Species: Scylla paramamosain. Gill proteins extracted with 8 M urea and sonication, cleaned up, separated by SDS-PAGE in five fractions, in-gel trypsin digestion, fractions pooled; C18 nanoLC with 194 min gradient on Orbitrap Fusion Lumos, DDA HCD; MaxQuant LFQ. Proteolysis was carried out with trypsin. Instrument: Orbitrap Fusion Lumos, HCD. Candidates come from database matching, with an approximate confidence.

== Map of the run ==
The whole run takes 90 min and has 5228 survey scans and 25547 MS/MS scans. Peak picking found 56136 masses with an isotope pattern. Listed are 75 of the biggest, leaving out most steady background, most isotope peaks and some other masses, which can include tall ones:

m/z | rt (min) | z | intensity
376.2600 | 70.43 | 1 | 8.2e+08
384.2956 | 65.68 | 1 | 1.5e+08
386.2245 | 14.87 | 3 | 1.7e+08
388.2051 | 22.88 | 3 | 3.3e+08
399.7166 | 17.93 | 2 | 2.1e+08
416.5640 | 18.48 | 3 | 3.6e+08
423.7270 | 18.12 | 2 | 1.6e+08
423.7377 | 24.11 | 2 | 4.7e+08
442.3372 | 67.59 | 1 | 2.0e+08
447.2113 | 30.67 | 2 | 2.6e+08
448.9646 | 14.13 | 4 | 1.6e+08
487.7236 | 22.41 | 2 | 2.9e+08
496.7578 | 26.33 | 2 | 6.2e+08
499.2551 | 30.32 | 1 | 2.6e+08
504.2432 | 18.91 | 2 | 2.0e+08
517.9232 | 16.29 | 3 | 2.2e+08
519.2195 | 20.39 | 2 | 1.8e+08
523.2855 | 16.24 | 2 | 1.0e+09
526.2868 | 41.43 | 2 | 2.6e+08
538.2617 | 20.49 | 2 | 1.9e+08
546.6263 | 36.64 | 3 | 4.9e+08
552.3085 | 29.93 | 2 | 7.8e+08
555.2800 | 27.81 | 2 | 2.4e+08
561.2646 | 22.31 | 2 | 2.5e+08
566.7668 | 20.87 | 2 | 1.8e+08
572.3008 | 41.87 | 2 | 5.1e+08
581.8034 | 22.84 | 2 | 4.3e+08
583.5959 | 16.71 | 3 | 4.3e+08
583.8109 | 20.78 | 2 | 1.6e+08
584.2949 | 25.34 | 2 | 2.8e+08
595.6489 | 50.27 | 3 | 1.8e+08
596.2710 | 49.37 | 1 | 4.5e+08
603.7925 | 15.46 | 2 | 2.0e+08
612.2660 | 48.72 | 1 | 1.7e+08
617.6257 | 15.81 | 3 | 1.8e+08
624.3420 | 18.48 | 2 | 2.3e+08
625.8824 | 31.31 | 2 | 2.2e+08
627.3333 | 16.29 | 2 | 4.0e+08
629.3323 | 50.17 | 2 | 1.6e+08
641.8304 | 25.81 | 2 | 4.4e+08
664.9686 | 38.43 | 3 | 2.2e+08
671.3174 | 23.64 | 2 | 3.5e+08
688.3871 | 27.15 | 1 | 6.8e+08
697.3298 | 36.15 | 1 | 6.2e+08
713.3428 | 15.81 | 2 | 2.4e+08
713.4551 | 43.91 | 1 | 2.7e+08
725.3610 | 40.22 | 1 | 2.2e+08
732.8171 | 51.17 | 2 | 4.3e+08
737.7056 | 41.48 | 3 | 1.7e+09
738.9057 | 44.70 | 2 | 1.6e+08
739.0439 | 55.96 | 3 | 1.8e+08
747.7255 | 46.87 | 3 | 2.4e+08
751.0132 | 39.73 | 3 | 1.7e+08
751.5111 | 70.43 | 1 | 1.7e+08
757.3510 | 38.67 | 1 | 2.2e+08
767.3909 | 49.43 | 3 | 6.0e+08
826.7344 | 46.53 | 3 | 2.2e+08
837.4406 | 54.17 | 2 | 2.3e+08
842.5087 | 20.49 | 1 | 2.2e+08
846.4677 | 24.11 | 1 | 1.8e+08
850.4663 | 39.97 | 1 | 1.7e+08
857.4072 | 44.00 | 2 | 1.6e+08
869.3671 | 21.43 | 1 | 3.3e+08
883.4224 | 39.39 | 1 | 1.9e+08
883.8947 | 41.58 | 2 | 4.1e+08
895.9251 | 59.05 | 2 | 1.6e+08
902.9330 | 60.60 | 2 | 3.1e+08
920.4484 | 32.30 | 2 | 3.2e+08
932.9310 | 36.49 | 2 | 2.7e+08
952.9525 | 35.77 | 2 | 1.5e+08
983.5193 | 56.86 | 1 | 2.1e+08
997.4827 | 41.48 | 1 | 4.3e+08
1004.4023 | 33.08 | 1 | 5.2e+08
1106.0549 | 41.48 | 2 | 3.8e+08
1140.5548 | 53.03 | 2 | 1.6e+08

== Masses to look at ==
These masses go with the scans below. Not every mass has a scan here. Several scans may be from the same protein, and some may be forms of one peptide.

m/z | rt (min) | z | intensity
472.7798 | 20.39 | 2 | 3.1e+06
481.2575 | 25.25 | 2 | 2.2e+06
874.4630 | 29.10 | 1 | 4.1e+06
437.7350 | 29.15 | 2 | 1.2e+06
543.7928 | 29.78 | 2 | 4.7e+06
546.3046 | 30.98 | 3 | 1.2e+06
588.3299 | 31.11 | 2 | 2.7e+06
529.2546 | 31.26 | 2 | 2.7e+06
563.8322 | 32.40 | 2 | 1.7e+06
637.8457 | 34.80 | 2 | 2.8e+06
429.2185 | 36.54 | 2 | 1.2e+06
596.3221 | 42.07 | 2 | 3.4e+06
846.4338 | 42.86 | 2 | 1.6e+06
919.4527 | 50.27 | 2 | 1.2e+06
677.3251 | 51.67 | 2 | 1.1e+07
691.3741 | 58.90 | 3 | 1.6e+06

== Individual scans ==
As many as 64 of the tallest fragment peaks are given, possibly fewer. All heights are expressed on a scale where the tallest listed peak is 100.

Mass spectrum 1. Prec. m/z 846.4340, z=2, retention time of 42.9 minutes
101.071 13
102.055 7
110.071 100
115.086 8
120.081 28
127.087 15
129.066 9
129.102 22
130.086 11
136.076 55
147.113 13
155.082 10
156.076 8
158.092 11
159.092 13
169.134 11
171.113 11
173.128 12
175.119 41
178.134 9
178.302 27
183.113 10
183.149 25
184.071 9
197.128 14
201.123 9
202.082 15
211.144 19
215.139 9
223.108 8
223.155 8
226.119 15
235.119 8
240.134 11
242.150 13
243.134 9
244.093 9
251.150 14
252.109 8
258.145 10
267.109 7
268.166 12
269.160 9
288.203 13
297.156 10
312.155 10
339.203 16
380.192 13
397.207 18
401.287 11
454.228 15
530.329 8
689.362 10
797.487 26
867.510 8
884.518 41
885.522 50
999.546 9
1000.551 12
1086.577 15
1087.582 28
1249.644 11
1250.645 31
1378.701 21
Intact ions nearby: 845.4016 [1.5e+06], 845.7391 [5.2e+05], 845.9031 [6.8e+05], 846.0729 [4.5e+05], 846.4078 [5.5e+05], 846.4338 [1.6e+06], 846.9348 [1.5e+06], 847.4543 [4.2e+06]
Best hit: GGSLGAYSDSPGIEIIR (confidence 0.99)
Source protein: alanine transaminase (O3P69_006651, A0AAW0U1A3)
Identified fragments: 175.119 = y1, 288.203 = y2, 401.287 = y3, 530.329 = y4, 797.487 = y7, 884.518 = y8, 999.546 = y9, 1086.577 = y10, 1249.644 = y11, 202.082 = b3, 158.092 = y1-NH3, 184.071 = b3-H2O, 297.156 = b4-H2O, 240.134 = internal GSL-H2O, 242.150 = internal LGA, 258.145 = internal GSL, 268.166 = internal PGI, 397.207 = internal PGIE, 102.055 = imm. E, 136.076 = imm. Y, 1000.551 = y9 isotope

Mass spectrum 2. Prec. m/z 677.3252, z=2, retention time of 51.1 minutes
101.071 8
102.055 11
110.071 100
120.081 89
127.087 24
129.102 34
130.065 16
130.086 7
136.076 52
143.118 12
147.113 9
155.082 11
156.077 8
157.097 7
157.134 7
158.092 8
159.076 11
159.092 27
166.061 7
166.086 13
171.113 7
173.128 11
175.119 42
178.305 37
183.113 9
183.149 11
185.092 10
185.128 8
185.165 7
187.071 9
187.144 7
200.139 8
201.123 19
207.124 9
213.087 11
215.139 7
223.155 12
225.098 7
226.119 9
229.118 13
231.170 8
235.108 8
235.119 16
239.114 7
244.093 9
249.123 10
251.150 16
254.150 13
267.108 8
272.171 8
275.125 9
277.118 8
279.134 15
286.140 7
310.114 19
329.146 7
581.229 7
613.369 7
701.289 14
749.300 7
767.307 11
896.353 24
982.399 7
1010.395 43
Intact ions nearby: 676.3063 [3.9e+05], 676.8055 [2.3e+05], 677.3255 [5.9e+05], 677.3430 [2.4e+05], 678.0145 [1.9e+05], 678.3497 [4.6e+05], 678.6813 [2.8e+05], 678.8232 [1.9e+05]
Best hit: DGHPSSWENIVL (confidence 0.80)
Source protein: alanine transaminase (O3P69_006651, A0AAW0U1A3), if the peptide is right
Identified fragments: 231.170 = y2, 310.114 = b3, 581.229 = b6, 767.307 = b7, 896.353 = b8, 1010.395 = b9, 749.300 = b7-H2O, 982.399 = a9, 701.289 = internal PSSWEN, 102.055 = imm. E, 110.071 = imm. H, 159.092 = imm. W

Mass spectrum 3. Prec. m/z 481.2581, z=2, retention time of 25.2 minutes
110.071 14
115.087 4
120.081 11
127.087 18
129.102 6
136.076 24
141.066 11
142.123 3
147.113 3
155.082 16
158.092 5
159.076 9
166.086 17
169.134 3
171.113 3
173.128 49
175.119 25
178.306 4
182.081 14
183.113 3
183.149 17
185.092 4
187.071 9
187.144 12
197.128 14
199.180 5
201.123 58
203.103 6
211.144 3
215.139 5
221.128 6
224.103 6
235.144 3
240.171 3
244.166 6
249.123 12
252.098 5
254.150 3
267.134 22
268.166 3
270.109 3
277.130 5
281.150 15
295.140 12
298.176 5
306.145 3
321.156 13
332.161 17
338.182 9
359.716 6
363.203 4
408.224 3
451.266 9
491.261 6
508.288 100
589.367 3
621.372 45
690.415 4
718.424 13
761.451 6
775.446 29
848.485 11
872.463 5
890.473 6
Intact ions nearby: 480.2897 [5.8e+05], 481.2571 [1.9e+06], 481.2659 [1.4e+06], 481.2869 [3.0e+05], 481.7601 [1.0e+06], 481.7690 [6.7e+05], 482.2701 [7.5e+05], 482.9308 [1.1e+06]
Best hit: ADGPIGLYR (confidence 0.99)
Source protein: ADP/ATP translocase (ANT2, V9SD76)
Identified fragments: 175.119 = y1, 338.182 = y2, 451.266 = y3, 508.288 = y4, 621.372 = y5, 718.424 = y6, 359.716 = y6++, 775.446 = y7, 890.473 = y8, 187.071 = b2, 158.092 = y1-NH3, 321.156 = y2-NH3, 491.261 = y4-NH3, 872.463 = y8-H2O, 159.076 = a2, 127.087 = internal GP-CO, 155.082 = internal GP, 171.113 = internal IG, 183.149 = internal PI-CO, 211.144 = internal PI, 268.166 = internal GPI, 270.109 = internal DGP, 136.076 = imm. Y

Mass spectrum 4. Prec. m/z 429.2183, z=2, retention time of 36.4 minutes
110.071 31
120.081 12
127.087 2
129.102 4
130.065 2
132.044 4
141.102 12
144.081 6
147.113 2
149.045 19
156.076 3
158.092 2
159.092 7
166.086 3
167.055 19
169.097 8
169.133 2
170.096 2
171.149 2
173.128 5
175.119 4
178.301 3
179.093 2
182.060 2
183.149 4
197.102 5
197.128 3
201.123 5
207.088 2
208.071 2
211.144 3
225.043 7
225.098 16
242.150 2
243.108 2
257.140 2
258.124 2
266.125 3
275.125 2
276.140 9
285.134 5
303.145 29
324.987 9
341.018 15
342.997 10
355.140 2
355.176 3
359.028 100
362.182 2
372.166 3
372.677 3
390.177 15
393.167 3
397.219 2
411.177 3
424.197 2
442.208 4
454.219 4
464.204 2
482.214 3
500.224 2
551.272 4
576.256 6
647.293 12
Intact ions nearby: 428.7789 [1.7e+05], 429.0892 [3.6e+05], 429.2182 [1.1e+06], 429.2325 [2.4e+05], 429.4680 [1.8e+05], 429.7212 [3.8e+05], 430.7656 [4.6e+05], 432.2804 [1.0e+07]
Best hit: LPAWSHF (confidence 0.99)
Source protein: Alpha-N-acetylglucosaminidase (O3P69_002610, A0AAW0ULL0)
Identified fragments: 166.086 = y1, 303.145 = y2, 390.177 = y3, 576.256 = y4, 647.293 = y5, 372.677 = y6++, 211.144 = b2, 285.134 = y2-H2O, 372.166 = y3-H2O, 183.149 = a2, 355.176 = internal PAW, 393.167 = internal WSH-H2O, 411.177 = internal WSH, 442.208 = internal PAWS, 482.214 = internal AWSH, 110.071 = imm. H, 120.081 = imm. F, 159.092 = imm. W

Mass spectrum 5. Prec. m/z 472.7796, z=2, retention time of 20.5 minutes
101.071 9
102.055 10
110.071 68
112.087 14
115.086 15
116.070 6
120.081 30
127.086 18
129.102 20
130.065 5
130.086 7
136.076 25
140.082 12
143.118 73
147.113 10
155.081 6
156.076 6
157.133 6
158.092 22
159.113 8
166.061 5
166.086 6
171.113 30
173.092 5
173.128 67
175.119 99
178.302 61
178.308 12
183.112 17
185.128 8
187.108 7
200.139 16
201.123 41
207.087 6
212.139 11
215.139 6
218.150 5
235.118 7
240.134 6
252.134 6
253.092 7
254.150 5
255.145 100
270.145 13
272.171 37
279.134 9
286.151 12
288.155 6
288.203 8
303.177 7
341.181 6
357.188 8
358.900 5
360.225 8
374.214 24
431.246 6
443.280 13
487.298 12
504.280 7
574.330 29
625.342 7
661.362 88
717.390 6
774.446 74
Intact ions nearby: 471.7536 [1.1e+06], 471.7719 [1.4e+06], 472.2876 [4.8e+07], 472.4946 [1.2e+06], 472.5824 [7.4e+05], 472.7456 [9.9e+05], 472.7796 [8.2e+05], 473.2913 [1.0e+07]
Best hit: AVLSSLAQR (confidence 0.99)
Source protein: alanine transaminase (O3P69_006651, A0AAW0U1A3)
Identified fragments: 175.119 = y1, 303.177 = y2, 374.214 = y3, 487.298 = y4, 574.330 = y5, 661.362 = y6, 774.446 = y7, 171.113 = b2, 158.092 = y1-NH3, 286.151 = y2-NH3, 357.188 = y3-NH3, 143.118 = a2, 270.145 = internal LSS-H2O, 288.155 = internal LSS, 101.071 = imm. Q, 112.087 = imm. R-NH3

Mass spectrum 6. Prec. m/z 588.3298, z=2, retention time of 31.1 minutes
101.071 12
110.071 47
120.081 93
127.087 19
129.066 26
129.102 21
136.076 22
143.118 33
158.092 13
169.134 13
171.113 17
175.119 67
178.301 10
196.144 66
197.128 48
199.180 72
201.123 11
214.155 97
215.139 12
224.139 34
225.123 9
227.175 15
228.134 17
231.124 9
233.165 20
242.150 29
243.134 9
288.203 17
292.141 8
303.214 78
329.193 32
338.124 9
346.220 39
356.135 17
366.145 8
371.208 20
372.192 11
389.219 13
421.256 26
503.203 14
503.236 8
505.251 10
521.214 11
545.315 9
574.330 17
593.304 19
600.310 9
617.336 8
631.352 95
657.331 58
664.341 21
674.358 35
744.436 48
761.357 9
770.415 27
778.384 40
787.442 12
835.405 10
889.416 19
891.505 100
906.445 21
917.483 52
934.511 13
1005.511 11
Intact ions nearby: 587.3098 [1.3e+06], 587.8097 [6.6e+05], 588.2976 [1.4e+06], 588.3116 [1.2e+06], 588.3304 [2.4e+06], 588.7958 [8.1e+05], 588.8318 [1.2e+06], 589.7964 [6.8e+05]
Best hit: QIFLGGVDK[+43.0058]R (confidence 0.85)
Source protein: ADP/ATP translocase (ANT2, V9SD76)
Identified fragments: 175.119 = y1, 346.220 = y2, 617.336 = y5, 674.358 = y6, 787.442 = y7, 934.511 = y8, 242.150 = b2, 389.219 = b3, 158.092 = y1-NH3, 329.193 = y2-NH3, 600.310 = y5-NH3, 657.331 = y6-NH3, 770.415 = y7-NH3, 917.483 = y8-NH3, 224.139 = b2-H2O, 225.123 = b2-NH3, 371.208 = b3-H2O, 372.192 = b3-NH3, 101.071 = a1, 214.155 = a2, 228.134 = internal LGG, 120.081 = imm. F

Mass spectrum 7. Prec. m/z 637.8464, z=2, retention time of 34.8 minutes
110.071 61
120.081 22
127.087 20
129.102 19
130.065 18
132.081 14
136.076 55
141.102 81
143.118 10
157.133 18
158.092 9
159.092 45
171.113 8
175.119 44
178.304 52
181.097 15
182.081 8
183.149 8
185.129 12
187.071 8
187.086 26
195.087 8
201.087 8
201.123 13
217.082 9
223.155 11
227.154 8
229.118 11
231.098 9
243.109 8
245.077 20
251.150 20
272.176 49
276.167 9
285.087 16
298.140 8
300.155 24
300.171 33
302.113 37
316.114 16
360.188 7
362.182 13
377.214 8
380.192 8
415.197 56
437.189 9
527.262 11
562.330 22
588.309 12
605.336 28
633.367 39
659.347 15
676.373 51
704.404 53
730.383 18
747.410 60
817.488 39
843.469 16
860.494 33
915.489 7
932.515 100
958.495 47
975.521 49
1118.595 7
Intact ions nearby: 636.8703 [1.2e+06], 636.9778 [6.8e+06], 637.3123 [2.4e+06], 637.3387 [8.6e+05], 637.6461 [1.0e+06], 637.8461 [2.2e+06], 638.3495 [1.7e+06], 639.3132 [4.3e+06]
Best hit: LWDLAAGK[+43.0058]TTR (confidence 0.90)
Source protein: Small ribosomal subunit protein RACK1 (O3P69_009504, A0A068CA57)
Identified fragments: 175.119 = y1, 276.167 = y2, 377.214 = y3, 605.336 = y5, 676.373 = y6, 747.410 = y7, 860.494 = y8, 975.521 = y9, 300.171 = b2, 415.197 = b3, 158.092 = y1-NH3, 360.188 = y3-NH3, 588.309 = y5-NH3, 659.347 = y6-NH3, 730.383 = y7-NH3, 843.469 = y8-NH3, 958.495 = y9-NH3, 272.176 = a2, 300.155 = internal DLA, 159.092 = imm. W

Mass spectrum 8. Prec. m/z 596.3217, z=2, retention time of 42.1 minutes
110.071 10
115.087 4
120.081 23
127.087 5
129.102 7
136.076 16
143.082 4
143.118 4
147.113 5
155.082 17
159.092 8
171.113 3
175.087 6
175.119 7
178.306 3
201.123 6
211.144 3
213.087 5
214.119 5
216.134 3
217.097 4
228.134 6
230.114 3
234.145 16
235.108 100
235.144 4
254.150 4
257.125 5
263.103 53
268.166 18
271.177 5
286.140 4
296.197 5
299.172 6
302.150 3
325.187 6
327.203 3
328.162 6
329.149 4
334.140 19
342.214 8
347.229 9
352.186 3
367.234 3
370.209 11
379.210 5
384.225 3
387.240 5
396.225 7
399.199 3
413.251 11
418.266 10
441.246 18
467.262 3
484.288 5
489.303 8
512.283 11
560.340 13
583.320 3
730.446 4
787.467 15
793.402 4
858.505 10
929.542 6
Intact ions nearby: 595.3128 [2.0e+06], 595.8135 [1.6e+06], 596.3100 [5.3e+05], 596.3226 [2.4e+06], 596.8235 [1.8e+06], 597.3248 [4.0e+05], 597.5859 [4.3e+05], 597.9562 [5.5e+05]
Best hit: DFAAGGIAAAISK (confidence 0.99)
Source protein: ADP/ATP translocase (ANT2, V9SD76)
Identified fragments: 147.113 = y1, 234.145 = y2, 347.229 = y3, 418.266 = y4, 489.303 = y5, 560.340 = y6, 730.446 = y8, 787.467 = y9, 858.505 = y10, 929.542 = y11, 263.103 = b2, 334.140 = b3, 129.102 = y1-H2O, 216.134 = y2-H2O, 235.108 = a2, 115.087 = internal AA-CO, 143.082 = internal AA, 143.118 = internal GI-CO, 171.113 = internal GI, 201.123 = internal IS, 214.119 = internal AAA, 228.134 = internal GGI, 257.125 = internal AAGG, 299.172 = internal AGGI, 327.203 = internal IAAA, 120.081 = imm. F

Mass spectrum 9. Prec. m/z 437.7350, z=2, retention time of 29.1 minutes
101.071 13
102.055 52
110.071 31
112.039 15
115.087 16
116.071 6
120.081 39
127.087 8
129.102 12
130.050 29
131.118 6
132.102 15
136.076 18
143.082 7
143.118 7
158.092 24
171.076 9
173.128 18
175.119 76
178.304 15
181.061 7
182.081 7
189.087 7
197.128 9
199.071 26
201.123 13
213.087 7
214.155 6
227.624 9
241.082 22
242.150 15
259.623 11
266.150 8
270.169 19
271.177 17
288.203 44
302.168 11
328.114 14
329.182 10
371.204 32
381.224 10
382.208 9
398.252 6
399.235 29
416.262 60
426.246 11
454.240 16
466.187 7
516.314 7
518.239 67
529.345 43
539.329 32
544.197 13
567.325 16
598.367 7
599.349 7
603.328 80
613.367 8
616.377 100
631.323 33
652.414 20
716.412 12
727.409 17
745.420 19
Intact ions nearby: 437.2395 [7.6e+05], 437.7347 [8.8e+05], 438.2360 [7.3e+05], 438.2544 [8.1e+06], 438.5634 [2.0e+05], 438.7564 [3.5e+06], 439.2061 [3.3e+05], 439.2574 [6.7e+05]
Best hit: [+42.0106]-SESLQLR (confidence 0.99)
Source protein: Small ribosomal subunit protein RACK1 (O3P69_009504, A0A068CA57)
Identified fragments: 175.119 = y1, 288.203 = y2, 416.262 = y3, 529.345 = y4, 616.377 = y5, 745.420 = y6, 130.050 = b1, 158.092 = y1-NH3, 271.177 = y2-NH3, 398.252 = y3-H2O, 399.235 = y3-NH3, 598.367 = y5-H2O, 599.349 = y5-NH3, 727.409 = y6-H2O, 241.082 = b2-H2O, 328.114 = b3-H2O, 102.055 = a1, 173.128 = internal SL-CO, 201.123 = internal SL, 214.155 = internal LQ-CO, 242.150 = internal LQ, 329.182 = internal SLQ, 101.071 = imm. Q

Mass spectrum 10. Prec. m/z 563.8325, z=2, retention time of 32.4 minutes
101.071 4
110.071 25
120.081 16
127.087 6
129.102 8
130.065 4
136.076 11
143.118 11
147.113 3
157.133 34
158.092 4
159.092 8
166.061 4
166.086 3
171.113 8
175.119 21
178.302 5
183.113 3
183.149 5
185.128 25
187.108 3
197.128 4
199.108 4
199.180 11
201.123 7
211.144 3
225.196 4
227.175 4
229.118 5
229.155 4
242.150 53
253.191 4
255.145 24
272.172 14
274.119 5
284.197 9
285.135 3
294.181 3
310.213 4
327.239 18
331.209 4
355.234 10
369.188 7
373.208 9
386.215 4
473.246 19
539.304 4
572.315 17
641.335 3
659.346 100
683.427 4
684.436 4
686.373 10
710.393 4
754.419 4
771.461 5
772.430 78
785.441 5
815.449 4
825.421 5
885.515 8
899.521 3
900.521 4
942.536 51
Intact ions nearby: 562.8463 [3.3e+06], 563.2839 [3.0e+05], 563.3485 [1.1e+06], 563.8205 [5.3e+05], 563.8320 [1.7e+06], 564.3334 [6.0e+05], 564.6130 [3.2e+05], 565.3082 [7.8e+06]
Best hit: ALGLISVSNPR (confidence 0.99)
Source protein: 26S proteasome non-ATPase regulatory subunit 2 (O3P69_003812, A0AAW0UEZ0)
Identified fragments: 175.119 = y1, 272.172 = y2, 386.215 = y3, 473.246 = y4, 572.315 = y5, 659.346 = y6, 772.430 = y7, 885.515 = y8, 942.536 = y9, 185.128 = b2, 242.150 = b3, 355.234 = b4, 158.092 = y1-NH3, 255.145 = y2-NH3, 369.188 = y3-NH3, 641.335 = y6-H2O, 754.419 = y7-H2O, 157.133 = a2, 327.239 = a4, 143.118 = internal LG-CO, 171.113 = internal LG, 183.113 = internal IS-H2O, 187.108 = internal SV, 199.180 = internal LI-CO, 201.123 = internal IS, 227.175 = internal LI, 284.197 = internal LGL

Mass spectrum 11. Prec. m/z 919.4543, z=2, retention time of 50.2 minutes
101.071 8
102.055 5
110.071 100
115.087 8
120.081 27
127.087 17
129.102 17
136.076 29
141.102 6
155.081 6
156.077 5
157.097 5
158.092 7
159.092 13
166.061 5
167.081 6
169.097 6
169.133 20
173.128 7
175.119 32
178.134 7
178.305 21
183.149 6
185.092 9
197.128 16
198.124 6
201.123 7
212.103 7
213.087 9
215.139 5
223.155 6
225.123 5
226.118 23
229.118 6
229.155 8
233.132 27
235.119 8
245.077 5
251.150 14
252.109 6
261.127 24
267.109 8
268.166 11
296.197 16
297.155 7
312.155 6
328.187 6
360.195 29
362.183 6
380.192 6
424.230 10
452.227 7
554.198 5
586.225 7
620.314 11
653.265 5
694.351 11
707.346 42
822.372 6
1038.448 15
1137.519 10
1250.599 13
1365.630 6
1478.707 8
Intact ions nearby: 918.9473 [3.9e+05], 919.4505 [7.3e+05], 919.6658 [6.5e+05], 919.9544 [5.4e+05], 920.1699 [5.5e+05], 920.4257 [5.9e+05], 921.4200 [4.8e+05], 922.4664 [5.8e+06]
Best hit: M[+15.9949]LVLDLVSEDSPQYGR (confidence 0.99)
Source protein: Alpha-N-acetylglucosaminidase (O3P69_002610, A0AAW0ULL0)
Identified fragments: 175.119 = y1, 620.314 = y5, 707.346 = y6, 822.372 = y7, 1038.448 = y9, 1137.519 = y10, 1250.599 = y11, 1365.630 = y12, 1478.707 = y13, 261.127 = b2, 360.195 = b3, 158.092 = y1-NH3, 197.128 = b2-CH4SO, 296.197 = b3-CH4SO, 233.132 = a2, 328.187 = internal VLD, 101.071 = imm. Q, 102.055 = imm. E, 136.076 = imm. Y

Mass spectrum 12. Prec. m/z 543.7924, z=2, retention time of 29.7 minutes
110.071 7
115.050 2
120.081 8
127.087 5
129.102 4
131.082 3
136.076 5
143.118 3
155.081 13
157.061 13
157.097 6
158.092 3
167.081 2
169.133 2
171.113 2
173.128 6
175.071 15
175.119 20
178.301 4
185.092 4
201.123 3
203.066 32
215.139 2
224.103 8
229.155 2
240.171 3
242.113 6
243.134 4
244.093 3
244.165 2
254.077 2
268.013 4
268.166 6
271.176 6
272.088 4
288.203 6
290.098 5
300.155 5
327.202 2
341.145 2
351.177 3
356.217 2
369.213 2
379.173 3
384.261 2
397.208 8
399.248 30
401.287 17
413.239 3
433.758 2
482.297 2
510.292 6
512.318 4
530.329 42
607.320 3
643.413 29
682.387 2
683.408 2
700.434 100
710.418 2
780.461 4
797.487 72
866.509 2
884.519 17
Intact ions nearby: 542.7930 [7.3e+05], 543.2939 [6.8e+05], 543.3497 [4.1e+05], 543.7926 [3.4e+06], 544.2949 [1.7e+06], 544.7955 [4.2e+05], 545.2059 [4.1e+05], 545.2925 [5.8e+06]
Relative to scan 1, the neutral mass is about 605.28 Da lighter. The peaks in common include that scan's y1, y2, y3, y4, y7 and y8.
Best hit: SDSPGIEIIR (confidence 0.99)
Source protein: alanine transaminase (O3P69_006651, A0AAW0U1A3)
Identified fragments: 175.119 = y1, 288.203 = y2, 401.287 = y3, 530.329 = y4, 643.413 = y5, 700.434 = y6, 797.487 = y7, 399.248 = y7++, 884.519 = y8, 203.066 = b2, 290.098 = b3, 158.092 = y1-NH3, 271.176 = y2-NH3, 384.261 = y3-NH3, 512.318 = y4-H2O, 683.408 = y6-NH3, 780.461 = y7-NH3, 866.509 = y8-H2O, 433.758 = y8-H2O++, 272.088 = b3-H2O, 175.071 = a2, 127.087 = internal PG-CO, 143.118 = internal GI-CO, 155.081 = internal PG, 157.097 = internal SP-CO, 167.081 = internal SP-H2O, 171.113 = internal GI, 185.092 = internal SP, 215.139 = internal IE-CO, 224.103 = internal SPG-H2O, 242.113 = internal SPG, 243.134 = internal IE, 268.166 = internal PGI, 300.155 = internal GIE, 356.217 = internal IEI, 397.208 = internal PGIE, 413.239 = internal GIEI, 510.292 = internal PGIEI

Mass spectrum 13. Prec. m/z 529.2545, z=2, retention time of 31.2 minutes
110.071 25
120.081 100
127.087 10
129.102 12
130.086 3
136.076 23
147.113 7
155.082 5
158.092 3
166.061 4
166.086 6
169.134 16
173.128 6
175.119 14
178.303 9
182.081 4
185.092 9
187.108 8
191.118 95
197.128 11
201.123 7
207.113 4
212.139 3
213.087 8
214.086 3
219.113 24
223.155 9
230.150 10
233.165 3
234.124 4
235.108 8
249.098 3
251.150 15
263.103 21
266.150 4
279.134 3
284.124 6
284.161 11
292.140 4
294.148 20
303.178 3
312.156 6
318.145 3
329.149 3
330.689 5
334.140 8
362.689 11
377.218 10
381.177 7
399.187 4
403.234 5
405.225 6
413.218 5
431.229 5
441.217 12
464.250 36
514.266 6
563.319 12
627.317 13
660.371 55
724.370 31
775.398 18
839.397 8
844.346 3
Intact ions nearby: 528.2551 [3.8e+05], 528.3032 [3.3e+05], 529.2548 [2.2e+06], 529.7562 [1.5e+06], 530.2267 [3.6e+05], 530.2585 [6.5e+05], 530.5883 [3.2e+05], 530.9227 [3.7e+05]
Best hit: AFDPVSFM[+15.9949]K (confidence 0.99)
Source protein: ADP/ATP translocase (ANT2, V9SD76)
Identified fragments: 147.113 = y1, 294.148 = y2, 441.217 = y3, 627.317 = y5, 724.370 = y6, 362.689 = y6++, 839.397 = y7, 219.113 = b2, 334.140 = b3, 129.102 = y1-H2O, 130.086 = y1-NH3, 230.150 = y2-CH4SO, 377.218 = y3-CH4SO, 464.250 = y4-CH4SO, 563.319 = y5-CH4SO, 660.371 = y6-CH4SO, 330.689 = y6-CH4SO++, 775.398 = y7-CH4SO, 191.118 = a2, 169.134 = internal PV-CO, 185.092 = internal DP-CO, 187.108 = internal VS, 197.128 = internal PV, 207.113 = internal SF-CO, 213.087 = internal DP, 235.108 = internal SF, 263.103 = internal FD, 266.150 = internal PVS-H2O, 284.161 = internal PVS, 312.156 = internal DPV, 399.187 = internal DPVS, 431.229 = internal PVSF, 120.081 = imm. F

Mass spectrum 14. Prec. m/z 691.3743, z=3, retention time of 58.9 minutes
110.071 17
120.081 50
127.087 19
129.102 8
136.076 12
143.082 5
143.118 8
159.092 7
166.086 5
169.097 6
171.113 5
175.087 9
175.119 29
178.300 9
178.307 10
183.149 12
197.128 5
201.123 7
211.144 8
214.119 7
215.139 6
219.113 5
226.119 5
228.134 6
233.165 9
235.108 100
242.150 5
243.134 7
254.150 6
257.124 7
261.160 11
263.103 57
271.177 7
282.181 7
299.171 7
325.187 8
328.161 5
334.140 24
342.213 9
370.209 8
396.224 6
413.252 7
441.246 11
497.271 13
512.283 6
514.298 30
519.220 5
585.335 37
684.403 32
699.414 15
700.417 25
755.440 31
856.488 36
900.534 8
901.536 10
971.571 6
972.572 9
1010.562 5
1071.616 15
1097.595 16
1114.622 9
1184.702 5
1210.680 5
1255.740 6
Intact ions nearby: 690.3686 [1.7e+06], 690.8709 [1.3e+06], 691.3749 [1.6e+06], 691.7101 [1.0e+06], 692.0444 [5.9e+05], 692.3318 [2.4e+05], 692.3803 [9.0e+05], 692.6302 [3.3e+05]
Best hit: no peptide assigned

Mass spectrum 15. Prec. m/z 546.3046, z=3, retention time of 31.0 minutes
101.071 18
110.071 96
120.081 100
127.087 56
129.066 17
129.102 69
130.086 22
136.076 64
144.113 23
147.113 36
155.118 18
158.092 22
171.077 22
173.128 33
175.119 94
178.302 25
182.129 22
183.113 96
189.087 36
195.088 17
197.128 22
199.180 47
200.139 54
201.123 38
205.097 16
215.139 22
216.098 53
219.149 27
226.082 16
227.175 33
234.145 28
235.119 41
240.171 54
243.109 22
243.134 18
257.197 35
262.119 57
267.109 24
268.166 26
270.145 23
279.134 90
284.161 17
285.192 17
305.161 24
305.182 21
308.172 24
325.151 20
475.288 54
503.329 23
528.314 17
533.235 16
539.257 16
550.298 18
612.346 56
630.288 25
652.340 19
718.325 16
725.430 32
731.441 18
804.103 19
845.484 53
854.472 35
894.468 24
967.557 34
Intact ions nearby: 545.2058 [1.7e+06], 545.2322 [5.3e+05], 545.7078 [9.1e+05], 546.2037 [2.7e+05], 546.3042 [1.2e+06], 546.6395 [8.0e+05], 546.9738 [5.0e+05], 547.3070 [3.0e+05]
Best hit: QVNQSLLELHGIASK (confidence 0.98)
Source protein: Ferritin (F8QV55)
Identified fragments: 147.113 = y1, 234.145 = y2, 305.182 = y3, 475.288 = y5, 612.346 = y6, 725.430 = y7, 854.472 = y8, 967.557 = y9, 129.102 = y1-H2O, 130.086 = y1-NH3, 201.123 = y4-NH3++, 325.151 = b3-NH3, 539.257 = b5-H2O, 652.340 = b6-H2O, 894.468 = b8-H2O, 101.071 = a1, 200.139 = a2, 308.172 = internal LHG, 110.071 = imm. H

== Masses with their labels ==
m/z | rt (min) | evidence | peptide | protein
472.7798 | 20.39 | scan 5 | AVLSSLAQR | alanine transaminase (A0AAW0U1A3)
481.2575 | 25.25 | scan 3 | ADGPIGLYR | ANT2
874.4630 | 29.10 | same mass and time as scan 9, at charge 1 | [+42.0106]-SESLQLR | Small ribosomal subunit protein RACK1 (A0A068CA57)
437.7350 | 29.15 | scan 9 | [+42.0106]-SESLQLR | Small ribosomal subunit protein RACK1 (A0A068CA57)
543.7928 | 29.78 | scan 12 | SDSPGIEIIR | alanine transaminase (A0AAW0U1A3)
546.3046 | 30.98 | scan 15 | QVNQSLLELHGIASK | Ferritin (F8QV55)
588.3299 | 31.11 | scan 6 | QIFLGGVDK[+43.0058]R | ANT2
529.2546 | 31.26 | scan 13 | AFDPVSFM[+15.9949]K | ANT2
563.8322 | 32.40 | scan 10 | ALGLISVSNPR | 26S proteasome non-ATPase regulatory subunit 2 (A0AAW0UEZ0)
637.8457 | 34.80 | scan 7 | LWDLAAGK[+43.0058]TTR | Small ribosomal subunit protein RACK1 (A0A068CA57)
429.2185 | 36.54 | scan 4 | LPAWSHF | Alpha-N-acetylglucosaminidase (A0AAW0ULL0)
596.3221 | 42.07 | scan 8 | DFAAGGIAAAISK | ANT2
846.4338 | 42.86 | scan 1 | GGSLGAYSDSPGIEIIR | alanine transaminase (A0AAW0U1A3)
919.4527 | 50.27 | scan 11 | M[+15.9949]LVLDLVSEDSPQYGR | Alpha-N-acetylglucosaminidase (A0AAW0ULL0)
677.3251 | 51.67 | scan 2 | DGHPSSWENIVL (uncertain) | alanine transaminase (A0AAW0U1A3), if the peptide is right
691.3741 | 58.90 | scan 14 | unassigned | -

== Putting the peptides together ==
- Scans 1, 5 and 12: 3 peptides of alanine transaminase (O3P69_006651, A0AAW0U1A3). These scans cover residues 160-176 and 422-430 of its 515 residues. Scan 2 may belong here too.
- Scans 3, 6, 8 and 13: 4 peptides of ADP/ATP translocase (ANT2, V9SD76). These scans cover residues 4-25, 99-108 and 169-177 of its 309 residues.
- Scans 4 and 11: 2 peptides of Alpha-N-acetylglucosaminidase (O3P69_002610, A0AAW0ULL0). These scans cover residues 268-274 and 381-396 of its 832 residues.
- Scans 7 and 9: 2 peptides of Small ribosomal subunit protein RACK1 (O3P69_009504, A0A068CA57). These scans cover residues 2-8 and 89-99 of its 318 residues.